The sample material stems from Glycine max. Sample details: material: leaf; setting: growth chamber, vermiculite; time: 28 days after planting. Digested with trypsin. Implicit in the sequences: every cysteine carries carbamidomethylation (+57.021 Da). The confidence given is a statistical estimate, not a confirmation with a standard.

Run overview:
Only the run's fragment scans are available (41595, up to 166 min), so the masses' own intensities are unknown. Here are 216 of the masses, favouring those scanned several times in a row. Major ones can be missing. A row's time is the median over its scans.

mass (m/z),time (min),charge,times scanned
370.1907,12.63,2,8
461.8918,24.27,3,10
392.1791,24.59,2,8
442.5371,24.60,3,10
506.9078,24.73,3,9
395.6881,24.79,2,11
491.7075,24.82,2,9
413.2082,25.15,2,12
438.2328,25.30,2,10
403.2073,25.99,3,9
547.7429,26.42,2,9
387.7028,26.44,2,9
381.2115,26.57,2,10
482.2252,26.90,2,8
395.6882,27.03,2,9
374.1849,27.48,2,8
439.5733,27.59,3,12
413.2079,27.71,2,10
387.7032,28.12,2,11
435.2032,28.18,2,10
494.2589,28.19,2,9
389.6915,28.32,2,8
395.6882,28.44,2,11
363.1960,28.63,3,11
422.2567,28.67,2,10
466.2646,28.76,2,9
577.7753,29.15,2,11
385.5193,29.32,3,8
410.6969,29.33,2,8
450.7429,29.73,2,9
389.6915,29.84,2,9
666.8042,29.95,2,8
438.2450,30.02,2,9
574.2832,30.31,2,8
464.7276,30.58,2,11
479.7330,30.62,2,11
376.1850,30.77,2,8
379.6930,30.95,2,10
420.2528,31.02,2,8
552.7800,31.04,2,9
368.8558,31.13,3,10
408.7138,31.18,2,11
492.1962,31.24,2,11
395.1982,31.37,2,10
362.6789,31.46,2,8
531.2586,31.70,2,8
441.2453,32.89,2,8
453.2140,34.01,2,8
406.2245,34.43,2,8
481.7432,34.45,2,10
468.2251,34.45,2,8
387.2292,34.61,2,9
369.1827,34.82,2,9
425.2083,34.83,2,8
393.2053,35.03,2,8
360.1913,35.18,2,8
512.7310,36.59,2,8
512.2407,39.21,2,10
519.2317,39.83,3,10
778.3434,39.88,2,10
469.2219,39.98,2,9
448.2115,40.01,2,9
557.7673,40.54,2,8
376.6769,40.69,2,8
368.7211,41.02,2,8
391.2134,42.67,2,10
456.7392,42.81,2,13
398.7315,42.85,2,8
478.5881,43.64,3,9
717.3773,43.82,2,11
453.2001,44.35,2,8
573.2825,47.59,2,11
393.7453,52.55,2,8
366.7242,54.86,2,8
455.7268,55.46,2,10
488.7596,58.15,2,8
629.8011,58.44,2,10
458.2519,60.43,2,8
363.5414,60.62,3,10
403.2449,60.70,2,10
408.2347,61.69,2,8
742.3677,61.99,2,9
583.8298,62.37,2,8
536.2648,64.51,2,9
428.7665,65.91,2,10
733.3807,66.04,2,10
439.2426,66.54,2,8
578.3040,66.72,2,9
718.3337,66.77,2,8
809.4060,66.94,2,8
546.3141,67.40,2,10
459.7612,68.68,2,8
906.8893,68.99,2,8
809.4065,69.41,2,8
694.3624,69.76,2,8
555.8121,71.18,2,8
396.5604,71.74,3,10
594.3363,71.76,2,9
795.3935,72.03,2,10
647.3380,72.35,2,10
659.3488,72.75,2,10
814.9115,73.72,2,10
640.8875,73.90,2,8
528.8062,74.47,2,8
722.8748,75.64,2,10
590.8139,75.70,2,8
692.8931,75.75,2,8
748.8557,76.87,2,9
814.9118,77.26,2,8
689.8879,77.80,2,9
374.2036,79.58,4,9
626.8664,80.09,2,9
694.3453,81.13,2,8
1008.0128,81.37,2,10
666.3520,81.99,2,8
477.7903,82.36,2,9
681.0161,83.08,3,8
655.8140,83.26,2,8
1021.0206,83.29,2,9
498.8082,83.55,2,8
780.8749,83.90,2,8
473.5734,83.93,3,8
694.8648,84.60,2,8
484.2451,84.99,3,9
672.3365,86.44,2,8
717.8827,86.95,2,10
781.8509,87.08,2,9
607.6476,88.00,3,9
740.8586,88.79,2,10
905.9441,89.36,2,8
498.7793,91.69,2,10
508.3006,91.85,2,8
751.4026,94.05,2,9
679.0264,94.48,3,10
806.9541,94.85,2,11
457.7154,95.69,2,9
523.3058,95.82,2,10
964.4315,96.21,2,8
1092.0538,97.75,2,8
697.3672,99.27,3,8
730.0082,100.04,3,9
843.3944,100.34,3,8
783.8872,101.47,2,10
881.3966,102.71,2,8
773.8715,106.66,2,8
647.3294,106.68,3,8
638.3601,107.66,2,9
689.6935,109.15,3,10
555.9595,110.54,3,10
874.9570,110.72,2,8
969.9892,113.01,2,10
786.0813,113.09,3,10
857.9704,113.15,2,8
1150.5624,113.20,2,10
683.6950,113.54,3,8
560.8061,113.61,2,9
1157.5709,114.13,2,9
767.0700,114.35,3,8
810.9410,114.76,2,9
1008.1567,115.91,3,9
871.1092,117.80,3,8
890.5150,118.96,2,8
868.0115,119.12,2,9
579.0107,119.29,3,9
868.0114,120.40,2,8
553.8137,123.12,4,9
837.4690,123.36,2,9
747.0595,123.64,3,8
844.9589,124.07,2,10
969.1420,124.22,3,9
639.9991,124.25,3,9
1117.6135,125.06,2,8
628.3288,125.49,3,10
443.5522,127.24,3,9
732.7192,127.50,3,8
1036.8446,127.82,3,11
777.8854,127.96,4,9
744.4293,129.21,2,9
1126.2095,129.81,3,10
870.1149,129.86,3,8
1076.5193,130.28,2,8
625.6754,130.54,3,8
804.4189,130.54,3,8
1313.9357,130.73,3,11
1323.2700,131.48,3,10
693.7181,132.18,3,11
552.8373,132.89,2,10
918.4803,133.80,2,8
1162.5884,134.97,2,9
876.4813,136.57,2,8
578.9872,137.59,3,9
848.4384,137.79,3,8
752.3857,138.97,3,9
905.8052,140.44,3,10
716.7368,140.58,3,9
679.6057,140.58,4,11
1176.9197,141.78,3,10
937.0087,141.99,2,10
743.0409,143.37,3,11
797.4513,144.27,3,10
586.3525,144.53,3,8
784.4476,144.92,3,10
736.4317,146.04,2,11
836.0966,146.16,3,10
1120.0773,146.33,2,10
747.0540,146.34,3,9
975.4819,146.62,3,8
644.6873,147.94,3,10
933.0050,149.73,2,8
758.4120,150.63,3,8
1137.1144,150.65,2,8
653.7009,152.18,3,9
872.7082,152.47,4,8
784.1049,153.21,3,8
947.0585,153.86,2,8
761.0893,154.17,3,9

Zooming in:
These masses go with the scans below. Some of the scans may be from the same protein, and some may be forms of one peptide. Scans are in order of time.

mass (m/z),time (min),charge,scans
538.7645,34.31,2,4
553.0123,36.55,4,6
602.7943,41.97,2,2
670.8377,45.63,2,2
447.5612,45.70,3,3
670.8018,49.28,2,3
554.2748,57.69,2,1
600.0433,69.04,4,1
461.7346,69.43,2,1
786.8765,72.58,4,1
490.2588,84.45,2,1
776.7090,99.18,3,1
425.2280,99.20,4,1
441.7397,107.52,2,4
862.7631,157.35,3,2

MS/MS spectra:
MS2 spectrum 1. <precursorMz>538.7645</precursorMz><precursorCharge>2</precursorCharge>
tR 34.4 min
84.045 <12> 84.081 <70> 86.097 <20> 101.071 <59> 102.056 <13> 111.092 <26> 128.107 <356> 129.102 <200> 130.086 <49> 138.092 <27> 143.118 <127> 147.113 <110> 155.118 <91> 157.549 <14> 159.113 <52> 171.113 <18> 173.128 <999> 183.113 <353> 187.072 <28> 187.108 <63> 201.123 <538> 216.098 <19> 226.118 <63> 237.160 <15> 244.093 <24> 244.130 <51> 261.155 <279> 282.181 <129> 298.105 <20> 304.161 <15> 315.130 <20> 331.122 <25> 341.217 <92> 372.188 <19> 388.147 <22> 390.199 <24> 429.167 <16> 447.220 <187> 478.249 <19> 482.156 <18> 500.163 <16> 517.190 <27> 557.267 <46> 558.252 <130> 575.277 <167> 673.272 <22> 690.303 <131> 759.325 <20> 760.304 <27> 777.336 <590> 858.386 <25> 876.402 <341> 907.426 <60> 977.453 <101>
Possible peptides:
1. VTVSDQGENK, probability 99%
Labelled peaks: 84.045 -> imm. E-H2O, 84.081 -> imm. K-NH3, 101.071 -> imm. Q, 102.056 -> imm. E, 129.102 -> y(1)-H2O, 130.086 -> y(1)-NH3, 147.113 -> y(1), 159.113 -> int VS-CO, 173.128 -> a(2), 183.113 -> b(2)-H2O, 187.072 -> int GE, 187.108 -> int VS, 201.123 -> b(2), 216.098 -> int DQ-CO, 244.093 -> int DQ, 244.130 -> y(2)-NH3, 261.155 -> y(2), 282.181 -> b(3)-H2O, 315.130 -> int QGE, 331.122 -> int SDQ, 372.188 -> y(3)-H2O, 388.147 -> int SDQG, 390.199 -> y(3), 447.220 -> y(4), 557.267 -> y(5)-H2O, 558.252 -> y(5)-NH3, 575.277 -> y(5), 673.272 -> y(6)-NH3, 690.303 -> y(6), 759.325 -> y(7)-H2O, 760.304 -> y(7)-NH3, 777.336 -> y(7), 858.386 -> y(8)-H2O, 876.402 -> y(8), 977.453 -> y(9)

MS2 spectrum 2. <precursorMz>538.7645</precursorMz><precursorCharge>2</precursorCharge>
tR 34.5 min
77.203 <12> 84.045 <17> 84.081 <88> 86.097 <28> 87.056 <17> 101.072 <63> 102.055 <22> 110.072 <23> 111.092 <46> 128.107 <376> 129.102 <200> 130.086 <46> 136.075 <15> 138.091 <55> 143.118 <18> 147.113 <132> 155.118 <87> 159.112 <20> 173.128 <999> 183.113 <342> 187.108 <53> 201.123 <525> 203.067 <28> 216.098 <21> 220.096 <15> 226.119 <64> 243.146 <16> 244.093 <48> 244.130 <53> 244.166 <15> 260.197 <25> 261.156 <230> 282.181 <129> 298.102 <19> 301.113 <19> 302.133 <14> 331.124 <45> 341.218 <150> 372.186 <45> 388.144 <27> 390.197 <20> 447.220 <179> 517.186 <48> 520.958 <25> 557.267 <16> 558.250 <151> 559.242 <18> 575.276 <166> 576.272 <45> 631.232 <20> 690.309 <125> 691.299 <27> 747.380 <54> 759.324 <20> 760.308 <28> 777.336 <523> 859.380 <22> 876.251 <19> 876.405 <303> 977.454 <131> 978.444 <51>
The same precursor as scan 1 and at about the same time. Shared peaks include that scan's y(2), y(3), y(4), y(5), y(6), y(7), y(8) and y(9).
Possible peptides:
1. VTVSDQGENK, probability 99%
Labelled peaks: 84.045 -> imm. E-H2O, 84.081 -> imm. K-NH3, 87.056 -> imm. N, 101.072 -> imm. Q, 102.055 -> imm. E, 129.102 -> y(1)-H2O, 130.086 -> y(1)-NH3, 147.113 -> y(1), 159.112 -> int VS-CO, 173.128 -> a(2), 183.113 -> b(2)-H2O, 187.108 -> int VS, 201.123 -> b(2), 203.067 -> int SD, 216.098 -> int DQ-CO, 243.146 -> y(2)-H2O, 244.093 -> int DQ, 244.130 -> y(2)-NH3, 261.156 -> y(2), 282.181 -> b(3)-H2O, 301.113 -> int DQG, 302.133 -> int VSD, 331.124 -> int SDQ, 372.186 -> y(3)-H2O, 388.144 -> int SDQG, 390.197 -> y(3), 447.220 -> y(4), 557.267 -> y(5)-H2O, 558.250 -> y(5)-NH3, 575.276 -> y(5), 690.309 -> y(6), 759.324 -> y(7)-H2O, 760.308 -> y(7)-NH3, 777.336 -> y(7), 859.380 -> y(8)-NH3, 876.405 -> y(8), 977.454 -> y(9)

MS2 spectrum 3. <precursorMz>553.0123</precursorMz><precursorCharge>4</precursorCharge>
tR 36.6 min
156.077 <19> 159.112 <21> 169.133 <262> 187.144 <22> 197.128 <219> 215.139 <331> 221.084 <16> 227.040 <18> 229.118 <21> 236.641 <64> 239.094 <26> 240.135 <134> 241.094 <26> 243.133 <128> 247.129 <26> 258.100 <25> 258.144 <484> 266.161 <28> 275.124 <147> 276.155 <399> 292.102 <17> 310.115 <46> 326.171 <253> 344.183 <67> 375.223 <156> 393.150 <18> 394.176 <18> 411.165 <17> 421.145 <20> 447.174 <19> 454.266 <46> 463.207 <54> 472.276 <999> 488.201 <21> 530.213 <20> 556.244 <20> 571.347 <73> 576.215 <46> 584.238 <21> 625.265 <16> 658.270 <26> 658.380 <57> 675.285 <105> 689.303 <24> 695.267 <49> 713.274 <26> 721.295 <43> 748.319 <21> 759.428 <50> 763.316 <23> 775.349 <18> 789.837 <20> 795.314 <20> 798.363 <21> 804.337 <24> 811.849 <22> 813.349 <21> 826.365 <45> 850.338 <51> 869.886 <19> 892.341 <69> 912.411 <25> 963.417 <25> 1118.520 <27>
Possible peptides:
1. IEGDHHHHKDEDTSVPVEK, probability 99%
Labelled peaks: 169.133 -> int VP-CO, 197.128 -> int VP, 215.139 -> a(2), 229.118 -> int VE, 236.641 -> y(4)(2+), 243.133 -> b(2), 247.129 -> int HH-CO, 258.144 -> y(2)-H2O, 266.161 -> int HK, 275.124 -> int HH, 276.155 -> y(2), 310.115 -> int GDH, 326.171 -> int PVE, 375.223 -> y(3), 447.174 -> int GDHH, 454.266 -> y(4)-H2O, 472.276 -> y(4), 488.201 -> int KDED, 571.347 -> y(5), 658.380 -> y(6), 689.303 -> b(6), 759.428 -> y(7), 798.363 -> a(7), 826.365 -> b(7), 963.417 -> b(8), 1118.520 -> y(10)

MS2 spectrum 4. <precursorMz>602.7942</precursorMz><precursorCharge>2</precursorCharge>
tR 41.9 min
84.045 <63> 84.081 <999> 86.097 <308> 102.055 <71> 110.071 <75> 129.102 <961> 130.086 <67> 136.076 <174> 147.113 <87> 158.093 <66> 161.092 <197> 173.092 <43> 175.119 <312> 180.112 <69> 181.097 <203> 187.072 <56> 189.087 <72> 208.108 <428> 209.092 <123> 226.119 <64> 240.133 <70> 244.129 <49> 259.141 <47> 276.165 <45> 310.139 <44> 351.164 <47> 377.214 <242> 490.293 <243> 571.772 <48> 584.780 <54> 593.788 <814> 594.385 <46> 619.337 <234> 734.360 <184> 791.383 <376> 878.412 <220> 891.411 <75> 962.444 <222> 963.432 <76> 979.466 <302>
Possible peptides:
1. QPTSGDEITTR, probability 99%
Labelled peaks: 84.045 -> imm. E-H2O, 86.097 -> imm. L/I, 102.055 -> imm. E, 158.093 -> y(1)-NH3, 161.092 -> int TS-CO, 175.119 -> y(1), 189.087 -> int TS, 208.108 -> b(2)-H2O, 209.092 -> b(2)-NH3, 226.119 -> b(2), 259.141 -> y(2)-NH3, 276.165 -> y(2), 310.139 -> b(3)-NH3, 377.214 -> y(3), 490.293 -> y(4), 593.788 -> precursor-H2O(2+), 619.337 -> y(5), 734.360 -> y(6), 791.383 -> y(7), 878.412 -> y(8), 962.444 -> y(9)-NH3, 979.466 -> y(9)

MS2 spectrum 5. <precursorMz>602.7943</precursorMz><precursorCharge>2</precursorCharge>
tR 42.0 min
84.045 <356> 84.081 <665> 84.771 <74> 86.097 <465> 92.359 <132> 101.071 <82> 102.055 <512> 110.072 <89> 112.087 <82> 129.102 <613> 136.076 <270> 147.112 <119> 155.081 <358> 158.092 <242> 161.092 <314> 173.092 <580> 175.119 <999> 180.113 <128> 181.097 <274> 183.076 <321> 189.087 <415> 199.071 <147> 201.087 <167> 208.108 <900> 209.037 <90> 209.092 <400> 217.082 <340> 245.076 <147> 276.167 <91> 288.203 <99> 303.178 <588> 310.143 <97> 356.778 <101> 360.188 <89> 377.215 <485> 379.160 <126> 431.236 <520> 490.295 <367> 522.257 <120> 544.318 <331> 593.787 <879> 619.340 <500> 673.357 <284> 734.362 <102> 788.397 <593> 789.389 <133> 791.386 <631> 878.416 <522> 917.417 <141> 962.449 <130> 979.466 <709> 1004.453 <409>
The same precursor as scan 4 and at about the same time. Recurring here: scan 4's y(2), y(3), y(4), y(5), y(6), y(7), y(8) and y(9).
Possible peptides:
1. QPTSGDEITTR, probability 99%
Labelled peaks: 84.045 -> imm. E-H2O, 86.097 -> imm. L/I, 101.071 -> a(1), 102.055 -> imm. E, 112.087 -> imm. R-NH3, 158.092 -> y(1)-NH3, 161.092 -> int TS-CO, 175.119 -> y(1), 189.087 -> int TS, 208.108 -> b(2)-H2O, 209.092 -> b(2)-NH3, 217.082 -> int DE-CO, 245.076 -> int DE, 276.167 -> y(2), 310.143 -> b(3)-NH3, 360.188 -> y(3)-NH3, 377.215 -> y(3), 490.295 -> y(4), 593.787 -> precursor-H2O(2+), 619.340 -> y(5), 734.362 -> y(6), 791.386 -> y(7), 878.416 -> y(8), 962.449 -> y(9)-NH3, 979.466 -> y(9)
Likely interfering peptide: EASEDEIQGAR, charge 2, m/z 602.77; its peaks: 201.087 -> b(2), 303.178 -> y(3), 431.236 -> y(4), 544.318 -> y(5), 673.357 -> y(6)

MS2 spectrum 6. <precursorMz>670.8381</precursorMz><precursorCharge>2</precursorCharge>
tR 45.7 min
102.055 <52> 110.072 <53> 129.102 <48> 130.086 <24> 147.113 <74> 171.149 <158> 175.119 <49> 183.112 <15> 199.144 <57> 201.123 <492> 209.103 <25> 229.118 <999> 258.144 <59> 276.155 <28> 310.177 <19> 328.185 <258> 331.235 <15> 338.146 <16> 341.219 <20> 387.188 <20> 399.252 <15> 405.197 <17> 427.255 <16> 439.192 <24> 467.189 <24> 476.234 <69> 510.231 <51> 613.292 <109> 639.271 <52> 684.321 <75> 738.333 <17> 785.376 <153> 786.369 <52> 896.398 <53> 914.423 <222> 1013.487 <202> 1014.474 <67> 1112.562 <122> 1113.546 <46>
Possible peptides:
1. VEVVETAHAEEK, probability 99%
Labelled peaks: 102.055 -> imm. E, 110.072 -> imm. H, 129.102 -> y(1)-H2O, 130.086 -> y(1)-NH3, 147.113 -> y(1), 171.149 -> int VV-CO, 199.144 -> int VV, 201.123 -> a(2), 209.103 -> int AH, 229.118 -> b(2), 258.144 -> y(2)-H2O, 276.155 -> y(2), 310.177 -> b(3)-H2O, 328.185 -> b(3), 338.146 -> int HAE, 387.188 -> y(3)-H2O, 405.197 -> y(3), 427.255 -> b(4), 439.192 -> int ETAH, 467.189 -> int HAEE, 476.234 -> y(4), 613.292 -> y(5), 785.376 -> y(7), 914.423 -> y(8), 1013.487 -> y(9), 1112.562 -> y(10)

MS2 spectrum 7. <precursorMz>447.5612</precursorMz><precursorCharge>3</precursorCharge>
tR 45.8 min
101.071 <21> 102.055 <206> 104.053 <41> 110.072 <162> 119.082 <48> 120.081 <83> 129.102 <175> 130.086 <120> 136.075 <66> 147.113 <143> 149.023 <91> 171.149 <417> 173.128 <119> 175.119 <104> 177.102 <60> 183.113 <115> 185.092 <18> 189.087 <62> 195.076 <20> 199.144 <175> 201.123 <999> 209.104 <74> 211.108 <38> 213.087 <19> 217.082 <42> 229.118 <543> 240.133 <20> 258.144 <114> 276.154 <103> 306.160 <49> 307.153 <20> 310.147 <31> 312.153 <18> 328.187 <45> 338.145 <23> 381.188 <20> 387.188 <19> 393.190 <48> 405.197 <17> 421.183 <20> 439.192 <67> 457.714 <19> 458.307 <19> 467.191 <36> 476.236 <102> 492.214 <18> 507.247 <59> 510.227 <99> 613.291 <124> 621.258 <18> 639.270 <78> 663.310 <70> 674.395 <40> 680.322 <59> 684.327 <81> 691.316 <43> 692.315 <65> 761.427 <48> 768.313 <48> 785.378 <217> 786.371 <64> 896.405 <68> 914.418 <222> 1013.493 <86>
Same neutral mass as scan 6, at another charge and at about the same time. The peaks in common include scan 6's y(1), y(2), y(3), y(4), y(5), y(7), y(8) and y(9).
Possible peptides:
1. VEVVETAHAEEK, probability 99%
Labelled peaks: 102.055 -> imm. E, 110.072 -> imm. H, 129.102 -> y(1)-H2O, 130.086 -> y(1)-NH3, 147.113 -> y(1), 171.149 -> int VV-CO, 199.144 -> int VV, 201.123 -> a(2), 209.104 -> int AH, 211.108 -> b(2)-H2O, 229.118 -> b(2), 258.144 -> y(2)-H2O, 276.154 -> y(2), 307.153 -> y(5)(2+), 328.187 -> b(3), 338.145 -> int HAE, 381.188 -> int TAHA, 387.188 -> y(3)-H2O, 393.190 -> y(7)(2+), 405.197 -> y(3), 439.192 -> int ETAH, 457.714 -> y(8)(2+), 467.191 -> int HAEE, 476.236 -> y(4), 507.247 -> y(9)(2+), 613.291 -> y(5), 684.327 -> y(6), 785.378 -> y(7), 896.405 -> y(8)-H2O, 914.418 -> y(8), 1013.493 -> y(9)

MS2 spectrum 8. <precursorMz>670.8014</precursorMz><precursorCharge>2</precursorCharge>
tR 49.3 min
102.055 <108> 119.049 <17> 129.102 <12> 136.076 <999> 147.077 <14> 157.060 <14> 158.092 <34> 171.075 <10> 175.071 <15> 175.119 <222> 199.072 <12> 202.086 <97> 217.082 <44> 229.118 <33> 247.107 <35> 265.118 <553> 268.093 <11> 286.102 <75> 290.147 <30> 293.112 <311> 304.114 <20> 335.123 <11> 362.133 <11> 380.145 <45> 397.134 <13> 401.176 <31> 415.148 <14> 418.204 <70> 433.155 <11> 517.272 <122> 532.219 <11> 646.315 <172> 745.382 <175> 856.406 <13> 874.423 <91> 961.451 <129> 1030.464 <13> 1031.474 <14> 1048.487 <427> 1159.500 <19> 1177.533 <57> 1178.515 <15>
Possible peptides:
1. YESSEVEVQDR, probability 99%
Labelled peaks: 102.055 -> imm. E, 136.076 -> imm. Y, 147.077 -> int SS-CO, 157.060 -> int SS-H2O, 158.092 -> y(1)-NH3, 175.071 -> int SS, 175.119 -> y(1), 199.072 -> int ES-H2O, 217.082 -> int ES, 229.118 -> int EV, 265.118 -> a(2), 286.102 -> int ESS-H2O, 290.147 -> y(2), 293.112 -> b(2), 304.114 -> int ESS, 362.133 -> b(3)-H2O, 380.145 -> b(3), 401.176 -> y(3)-NH3, 418.204 -> y(3), 433.155 -> int ESSE, 517.272 -> y(4), 646.315 -> y(5), 745.382 -> y(6), 856.406 -> y(7)-H2O, 874.423 -> y(7), 961.451 -> y(8), 1048.487 -> y(9), 1177.533 -> y(10)

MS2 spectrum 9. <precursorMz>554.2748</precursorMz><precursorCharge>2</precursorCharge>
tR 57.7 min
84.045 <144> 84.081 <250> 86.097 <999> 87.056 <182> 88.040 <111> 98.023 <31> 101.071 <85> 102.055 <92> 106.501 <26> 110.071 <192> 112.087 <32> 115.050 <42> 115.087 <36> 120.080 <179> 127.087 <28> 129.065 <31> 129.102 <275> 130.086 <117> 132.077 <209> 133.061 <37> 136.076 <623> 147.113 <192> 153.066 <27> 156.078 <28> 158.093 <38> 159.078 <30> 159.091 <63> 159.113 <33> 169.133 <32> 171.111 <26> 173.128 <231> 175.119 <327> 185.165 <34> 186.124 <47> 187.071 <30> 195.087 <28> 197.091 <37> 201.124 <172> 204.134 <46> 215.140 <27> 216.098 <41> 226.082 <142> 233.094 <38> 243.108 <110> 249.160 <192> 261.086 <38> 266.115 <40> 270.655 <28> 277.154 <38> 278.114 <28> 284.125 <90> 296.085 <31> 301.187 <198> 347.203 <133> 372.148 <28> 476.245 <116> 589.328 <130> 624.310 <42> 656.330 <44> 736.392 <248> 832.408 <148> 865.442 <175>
Possible peptides:
1. NQEFIEATR, probability 99%
Labelled peaks: 84.045 -> imm. E-H2O, 86.097 -> imm. L/I, 87.056 -> a(1), 101.071 -> imm. Q, 102.055 -> imm. E, 112.087 -> imm. R-NH3, 120.080 -> imm. F, 158.093 -> y(1)-NH3, 175.119 -> y(1), 226.082 -> b(2)-NH3, 243.108 -> b(2), 347.203 -> y(3), 372.148 -> b(3), 476.245 -> y(4), 589.328 -> y(5), 736.392 -> y(6), 865.442 -> y(7)

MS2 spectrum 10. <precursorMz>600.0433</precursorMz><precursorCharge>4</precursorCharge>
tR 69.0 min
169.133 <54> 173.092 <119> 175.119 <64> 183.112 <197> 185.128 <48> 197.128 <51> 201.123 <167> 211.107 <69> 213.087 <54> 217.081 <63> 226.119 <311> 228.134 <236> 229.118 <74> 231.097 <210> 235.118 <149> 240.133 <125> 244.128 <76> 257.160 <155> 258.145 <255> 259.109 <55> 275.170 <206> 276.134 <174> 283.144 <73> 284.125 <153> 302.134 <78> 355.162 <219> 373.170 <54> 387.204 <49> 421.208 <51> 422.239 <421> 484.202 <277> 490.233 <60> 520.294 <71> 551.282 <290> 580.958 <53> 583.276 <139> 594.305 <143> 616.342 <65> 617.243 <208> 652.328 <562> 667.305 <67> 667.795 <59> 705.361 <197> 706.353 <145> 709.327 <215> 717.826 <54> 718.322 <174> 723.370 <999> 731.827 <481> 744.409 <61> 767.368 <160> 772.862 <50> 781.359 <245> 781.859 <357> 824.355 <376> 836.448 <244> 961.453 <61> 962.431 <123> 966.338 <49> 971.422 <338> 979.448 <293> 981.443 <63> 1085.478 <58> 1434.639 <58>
Possible peptides:
1. KDEEDKPHPQEEVIATEFQK, probability 99%
Labelled peaks: 173.092 -> int AT, 185.128 -> int IA, 201.123 -> int EV-CO, 211.107 -> int EV-H2O, 213.087 -> int TE-H2O, 226.119 -> b(2)-H2O, 229.118 -> int EV, 231.097 -> int TE, 235.118 -> int PH, 244.128 -> b(2), 257.160 -> y(2)-H2O, 258.145 -> y(2)-NH3, 275.170 -> y(2), 276.134 -> int FQ, 284.125 -> int ATE-H2O, 302.134 -> int ATE, 355.162 -> b(3)-H2O, 373.170 -> b(3), 422.239 -> y(3), 484.202 -> b(4)-H2O, 490.233 -> b(8)(2+), 551.282 -> y(4), 594.305 -> y(15)(3+), 617.243 -> b(5), 652.328 -> y(5), 667.305 -> b(11)(2+), 705.361 -> y(6)-H2O, 723.370 -> y(6), 731.827 -> b(12)(2+), 781.359 -> b(13)(2+), 781.859 -> b(13)(2+) 13C, 836.448 -> y(7), 962.431 -> b(8)-NH3, 979.448 -> b(8)

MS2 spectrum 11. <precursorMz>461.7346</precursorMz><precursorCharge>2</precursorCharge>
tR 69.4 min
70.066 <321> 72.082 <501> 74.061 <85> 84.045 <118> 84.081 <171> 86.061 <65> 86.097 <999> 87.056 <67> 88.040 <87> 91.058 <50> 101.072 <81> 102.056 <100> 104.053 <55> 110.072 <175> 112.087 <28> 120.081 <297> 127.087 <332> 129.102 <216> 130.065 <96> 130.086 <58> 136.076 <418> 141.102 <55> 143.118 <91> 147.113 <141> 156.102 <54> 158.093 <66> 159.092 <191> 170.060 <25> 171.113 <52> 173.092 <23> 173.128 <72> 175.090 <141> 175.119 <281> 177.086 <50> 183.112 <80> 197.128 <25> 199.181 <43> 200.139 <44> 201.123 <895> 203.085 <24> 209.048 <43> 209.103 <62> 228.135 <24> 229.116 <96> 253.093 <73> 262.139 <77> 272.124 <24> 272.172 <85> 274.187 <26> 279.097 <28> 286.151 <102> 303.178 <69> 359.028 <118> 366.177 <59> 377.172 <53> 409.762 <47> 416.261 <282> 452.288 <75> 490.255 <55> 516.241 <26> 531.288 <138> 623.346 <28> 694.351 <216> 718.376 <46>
Possible peptides:
1. DIYDLGAR, probability 99%
Labelled peaks: 86.097 -> imm. L/I, 88.040 -> a(1), 112.087 -> imm. R-NH3, 136.076 -> imm. Y, 143.118 -> int LG-CO, 158.093 -> y(1)-NH3, 171.113 -> int LG, 175.119 -> y(1), 201.123 -> a(2), 229.116 -> b(2), 279.097 -> int YD, 286.151 -> y(3)-NH3, 303.178 -> y(3), 416.261 -> y(4), 531.288 -> y(5), 694.351 -> y(6)

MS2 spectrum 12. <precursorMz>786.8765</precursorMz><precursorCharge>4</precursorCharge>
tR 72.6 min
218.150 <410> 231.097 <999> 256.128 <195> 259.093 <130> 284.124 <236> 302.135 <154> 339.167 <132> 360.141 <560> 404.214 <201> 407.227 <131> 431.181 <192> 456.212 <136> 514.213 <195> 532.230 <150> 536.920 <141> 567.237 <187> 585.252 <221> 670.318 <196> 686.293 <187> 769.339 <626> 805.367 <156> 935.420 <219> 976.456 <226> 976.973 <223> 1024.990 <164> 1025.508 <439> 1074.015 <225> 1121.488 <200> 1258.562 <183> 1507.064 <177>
Possible peptides:
1. TEEATATTPPPPPPVASLEHGEGAHHEGEAK, probability 90%
Labelled peaks: 218.150 -> y(2), 231.097 -> b(2), 259.093 -> int EE, 284.124 -> int EAT-H2O, 302.135 -> int EAT, 360.141 -> b(3), 404.214 -> y(4), 431.181 -> b(4), 514.213 -> b(5)-H2O, 532.230 -> b(5), 585.252 -> b(6)-H2O, 670.318 -> y(6), 686.293 -> b(7)-H2O, 805.367 -> b(8), 935.420 -> y(9), 976.456 -> y(19)(2+), 1024.990 -> y(20)(2+), 1121.488 -> y(11), 1258.562 -> y(12)

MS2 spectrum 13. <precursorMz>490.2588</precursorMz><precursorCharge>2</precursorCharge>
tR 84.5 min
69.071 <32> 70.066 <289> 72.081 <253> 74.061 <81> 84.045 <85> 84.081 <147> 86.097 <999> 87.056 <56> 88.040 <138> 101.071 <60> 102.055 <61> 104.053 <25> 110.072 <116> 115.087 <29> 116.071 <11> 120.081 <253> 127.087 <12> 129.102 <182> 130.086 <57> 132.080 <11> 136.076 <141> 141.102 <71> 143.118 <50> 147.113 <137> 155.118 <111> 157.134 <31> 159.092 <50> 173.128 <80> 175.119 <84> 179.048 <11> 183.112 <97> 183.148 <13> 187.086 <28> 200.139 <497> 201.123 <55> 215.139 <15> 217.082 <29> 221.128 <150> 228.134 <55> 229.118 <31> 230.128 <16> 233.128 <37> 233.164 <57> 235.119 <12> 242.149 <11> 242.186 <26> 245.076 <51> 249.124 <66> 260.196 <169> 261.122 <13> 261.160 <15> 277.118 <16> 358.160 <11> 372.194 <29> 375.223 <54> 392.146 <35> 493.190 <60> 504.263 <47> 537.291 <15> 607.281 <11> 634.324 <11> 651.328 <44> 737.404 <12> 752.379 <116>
Possible peptides:
1. NITFEDLK, probability 99%
Labelled peaks: 74.061 -> imm. T, 84.045 -> imm. E-H2O, 84.081 -> imm. K-NH3, 86.097 -> imm. L/I, 87.056 -> a(1), 88.040 -> imm. D, 102.055 -> imm. E, 120.081 -> imm. F, 129.102 -> y(1)-H2O, 130.086 -> y(1)-NH3, 147.113 -> y(1), 200.139 -> a(2), 201.123 -> int DL-CO, 215.139 -> int IT, 217.082 -> int ED-CO, 221.128 -> int TF-CO, 228.134 -> b(2), 229.118 -> int DL, 242.186 -> y(2)-H2O, 245.076 -> int ED, 249.124 -> int TF, 260.196 -> y(2), 277.118 -> int FE, 358.160 -> int EDL, 375.223 -> y(3), 392.146 -> int FED, 493.190 -> int TFED, 504.263 -> y(4), 651.328 -> y(5), 752.379 -> y(6)

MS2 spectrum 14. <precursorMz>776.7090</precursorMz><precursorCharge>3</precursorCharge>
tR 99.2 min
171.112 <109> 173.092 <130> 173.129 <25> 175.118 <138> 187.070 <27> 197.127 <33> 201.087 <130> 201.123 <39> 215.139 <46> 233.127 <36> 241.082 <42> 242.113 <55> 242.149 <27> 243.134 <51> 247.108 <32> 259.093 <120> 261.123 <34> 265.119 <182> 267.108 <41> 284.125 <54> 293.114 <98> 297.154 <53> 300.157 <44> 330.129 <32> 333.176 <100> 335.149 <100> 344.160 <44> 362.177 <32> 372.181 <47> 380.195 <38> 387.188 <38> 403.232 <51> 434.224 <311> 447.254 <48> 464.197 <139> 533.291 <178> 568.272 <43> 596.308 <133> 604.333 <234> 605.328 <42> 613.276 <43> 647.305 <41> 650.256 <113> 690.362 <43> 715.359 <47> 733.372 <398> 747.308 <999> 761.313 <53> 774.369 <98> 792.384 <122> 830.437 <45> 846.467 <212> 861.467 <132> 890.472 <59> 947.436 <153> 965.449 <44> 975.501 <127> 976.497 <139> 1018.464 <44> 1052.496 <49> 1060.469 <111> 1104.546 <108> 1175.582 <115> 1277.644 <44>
Possible peptides:
1. EYLKEEPYTAEEIEAVTGEK, probability 99%
Labelled peaks: 265.119 -> a(2), 293.114 -> b(2), 300.157 -> int EAV, 330.129 -> int AEE, 333.176 -> y(3), 387.188 -> int KEE, 434.224 -> y(4), 533.291 -> y(5), 568.272 -> b(9)-H2O(2+), 604.333 -> y(6), 715.359 -> y(7)-H2O, 733.372 -> y(7), 774.369 -> b(6)-H2O, 792.384 -> b(6), 846.467 -> y(8), 975.501 -> y(9), 976.497 -> y(9) 13C, 1018.464 -> b(18)-NH3(2+), 1052.496 -> b(8), 1104.546 -> y(10), 1175.582 -> y(11)

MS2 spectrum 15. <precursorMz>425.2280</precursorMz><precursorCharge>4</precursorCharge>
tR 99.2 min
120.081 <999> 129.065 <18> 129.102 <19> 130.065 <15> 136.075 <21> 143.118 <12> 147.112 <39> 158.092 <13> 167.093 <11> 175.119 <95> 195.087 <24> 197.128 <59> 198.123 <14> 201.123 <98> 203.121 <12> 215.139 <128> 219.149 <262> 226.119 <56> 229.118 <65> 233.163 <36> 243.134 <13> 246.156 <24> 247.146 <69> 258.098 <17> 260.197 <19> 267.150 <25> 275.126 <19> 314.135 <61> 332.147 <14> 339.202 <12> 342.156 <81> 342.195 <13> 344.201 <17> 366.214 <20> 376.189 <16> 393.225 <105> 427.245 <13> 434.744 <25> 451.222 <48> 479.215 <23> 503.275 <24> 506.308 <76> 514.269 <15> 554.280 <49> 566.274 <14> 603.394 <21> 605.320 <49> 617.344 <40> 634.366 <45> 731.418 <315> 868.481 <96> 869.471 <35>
Possible peptides:
1. FVEIFGHHPQIFAR, probability 90%
2. FIDIFGHHPQIFAR, probability 10%
Another sequence also explains some of the peaks.
Labelled peaks, assuming the first: 120.081 -> imm. F, 158.092 -> y(1)-NH3, 167.093 -> int GH-CO, 175.119 -> y(1), 195.087 -> int GH, 198.123 -> int PQ-CO, 201.123 -> int VE-CO, 215.139 -> int EI-CO, 219.149 -> a(2), 226.119 -> int PQ, 229.118 -> int VE, 243.134 -> int EI, 246.156 -> y(2), 247.146 -> b(2), 275.126 -> int HH, 332.147 -> int GHH, 339.202 -> int PQI, 342.156 -> int FGH, 366.214 -> y(6)(2+), 376.189 -> b(3), 393.225 -> y(3), 434.744 -> y(7)(2+), 479.215 -> int FGHH, 503.275 -> y(8)(2+), 506.308 -> y(4), 605.320 -> y(10)(2+), 617.344 -> y(5)-NH3, 634.366 -> y(5), 731.418 -> y(6), 868.481 -> y(7)

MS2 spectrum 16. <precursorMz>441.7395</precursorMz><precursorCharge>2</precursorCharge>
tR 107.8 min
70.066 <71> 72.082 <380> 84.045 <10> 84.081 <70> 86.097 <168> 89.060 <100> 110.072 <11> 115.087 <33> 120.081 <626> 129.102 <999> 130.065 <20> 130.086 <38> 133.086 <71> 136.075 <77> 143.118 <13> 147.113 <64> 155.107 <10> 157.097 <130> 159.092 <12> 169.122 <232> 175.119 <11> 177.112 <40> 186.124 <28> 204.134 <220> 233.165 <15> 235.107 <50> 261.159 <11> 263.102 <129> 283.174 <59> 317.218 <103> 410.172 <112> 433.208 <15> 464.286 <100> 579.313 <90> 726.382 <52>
Possible peptides:
1. GVFDFLGK, probability 99%
Labelled peaks: 72.082 -> imm. V, 84.081 -> imm. K-NH3, 86.097 -> imm. L/I, 120.081 -> imm. F, 129.102 -> a(2), 130.086 -> y(1)-NH3, 147.113 -> y(1), 157.097 -> b(2), 186.124 -> y(2)-H2O, 204.134 -> y(2), 233.165 -> int FL-CO, 235.107 -> int FD-CO, 261.159 -> int FL, 263.102 -> int FD, 317.218 -> y(3), 410.172 -> int FDF, 433.208 -> int DFLG, 464.286 -> y(4), 579.313 -> y(5), 726.382 -> y(6)

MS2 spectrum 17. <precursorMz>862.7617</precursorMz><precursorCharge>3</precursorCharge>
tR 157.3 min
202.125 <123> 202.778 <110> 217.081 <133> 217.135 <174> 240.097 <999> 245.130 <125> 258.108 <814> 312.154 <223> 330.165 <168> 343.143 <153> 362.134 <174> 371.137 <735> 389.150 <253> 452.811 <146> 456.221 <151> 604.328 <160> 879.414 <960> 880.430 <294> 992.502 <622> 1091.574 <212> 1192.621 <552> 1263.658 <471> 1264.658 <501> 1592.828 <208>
Possible peptides:
1. EQMIDTYLDTLATVLGSMEEAKK, probability 90%
Labelled peaks: 217.081 -> int DT, 217.135 -> int MI-CO, 240.097 -> b(2)-H2O, 245.130 -> int MI, 258.108 -> b(2), 312.154 -> int IDT-H2O, 330.165 -> int IDT, 371.137 -> b(3)-H2O, 389.150 -> b(3), 604.328 -> y(5), 879.414 -> y(8), 992.502 -> y(9), 1091.574 -> y(10), 1192.621 -> y(11), 1263.658 -> y(12), 1264.658 -> y(12) 13C, 1592.828 -> y(15)

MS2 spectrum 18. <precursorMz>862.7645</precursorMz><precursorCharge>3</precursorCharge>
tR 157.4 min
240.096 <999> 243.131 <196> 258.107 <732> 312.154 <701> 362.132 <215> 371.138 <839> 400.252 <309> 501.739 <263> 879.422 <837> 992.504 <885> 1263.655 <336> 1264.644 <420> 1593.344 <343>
The same precursor as scan 17 and at about the same time. The peaks in common include scan 17's b(2), y(8), y(9) and y(12).
Possible peptides:
1. EQMIDTYLDTLATVLGSMEEAKK, probability 60%
Labelled peaks: 240.096 -> b(2)-H2O, 258.107 -> b(2), 371.138 -> b(3)-H2O, 879.422 -> y(8), 992.504 -> y(9), 1263.655 -> y(12)

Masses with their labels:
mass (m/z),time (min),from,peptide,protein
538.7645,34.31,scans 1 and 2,VTVSDQGENK,Dehydrin (C6TAX7)
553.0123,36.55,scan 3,IEGDHHHHKDEDTSVPVEK,Dehydrin (C6TAX7)
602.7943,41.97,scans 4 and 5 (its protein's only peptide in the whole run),QPTSGDEITTR,K Homology domain-containing protein (A0A0R4J498) (rests on one peptide)
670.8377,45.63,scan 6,VEVVETAHAEEK,Dehydrin (C6TAX7)
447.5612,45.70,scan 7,VEVVETAHAEEK,Dehydrin (C6TAX7)
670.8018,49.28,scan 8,YESSEVEVQDR,Dehydrin (C6TAX7)
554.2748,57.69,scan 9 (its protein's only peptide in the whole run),NQEFIEATR,SOYAP1 (rests on one peptide)
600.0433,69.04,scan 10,KDEEDKPHPQEEVIATEFQK,Dehydrin (C6TAX7)
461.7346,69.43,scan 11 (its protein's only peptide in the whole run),DIYDLGAR,Uncharacterized protein (I1MA40) (rests on one peptide)
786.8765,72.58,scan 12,TEEATATTPPPPPPVASLEHGEGAHHEGEAK,Dehydrin (C6TAX7)
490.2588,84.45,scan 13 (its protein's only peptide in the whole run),NITFEDLK,FG2 (rests on one peptide)
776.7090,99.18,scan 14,EYLKEEPYTAEEIEAVTGEK,Galactokinase (I1MRT3)
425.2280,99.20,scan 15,FVEIFGHHPQIFAR,Galactokinase (I1MRT3)
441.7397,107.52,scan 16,GVFDFLGK,Dehydrin (C6TAX7)
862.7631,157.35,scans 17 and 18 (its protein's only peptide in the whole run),EQMIDTYLDTLATVLGSMEEAKK,MORF/ORRM1/DAG-like MORF domain-containing protein (C6TLP0) (rests on one peptide)

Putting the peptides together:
- Scans 1, 2, 3, 6, 7, 8, 10, 12 and 16: 7 peptides of Dehydrin (LOC100816984, C6TAX7). These scans cover residues 9-27, 29-58, 104-134 and 151-181 of its 214 residues.
- Scans 14 and 15: 2 peptides of Galactokinase (LOC100803230, I1MRT3). These scans cover residues 39-52 and 320-339 of its 497 residues.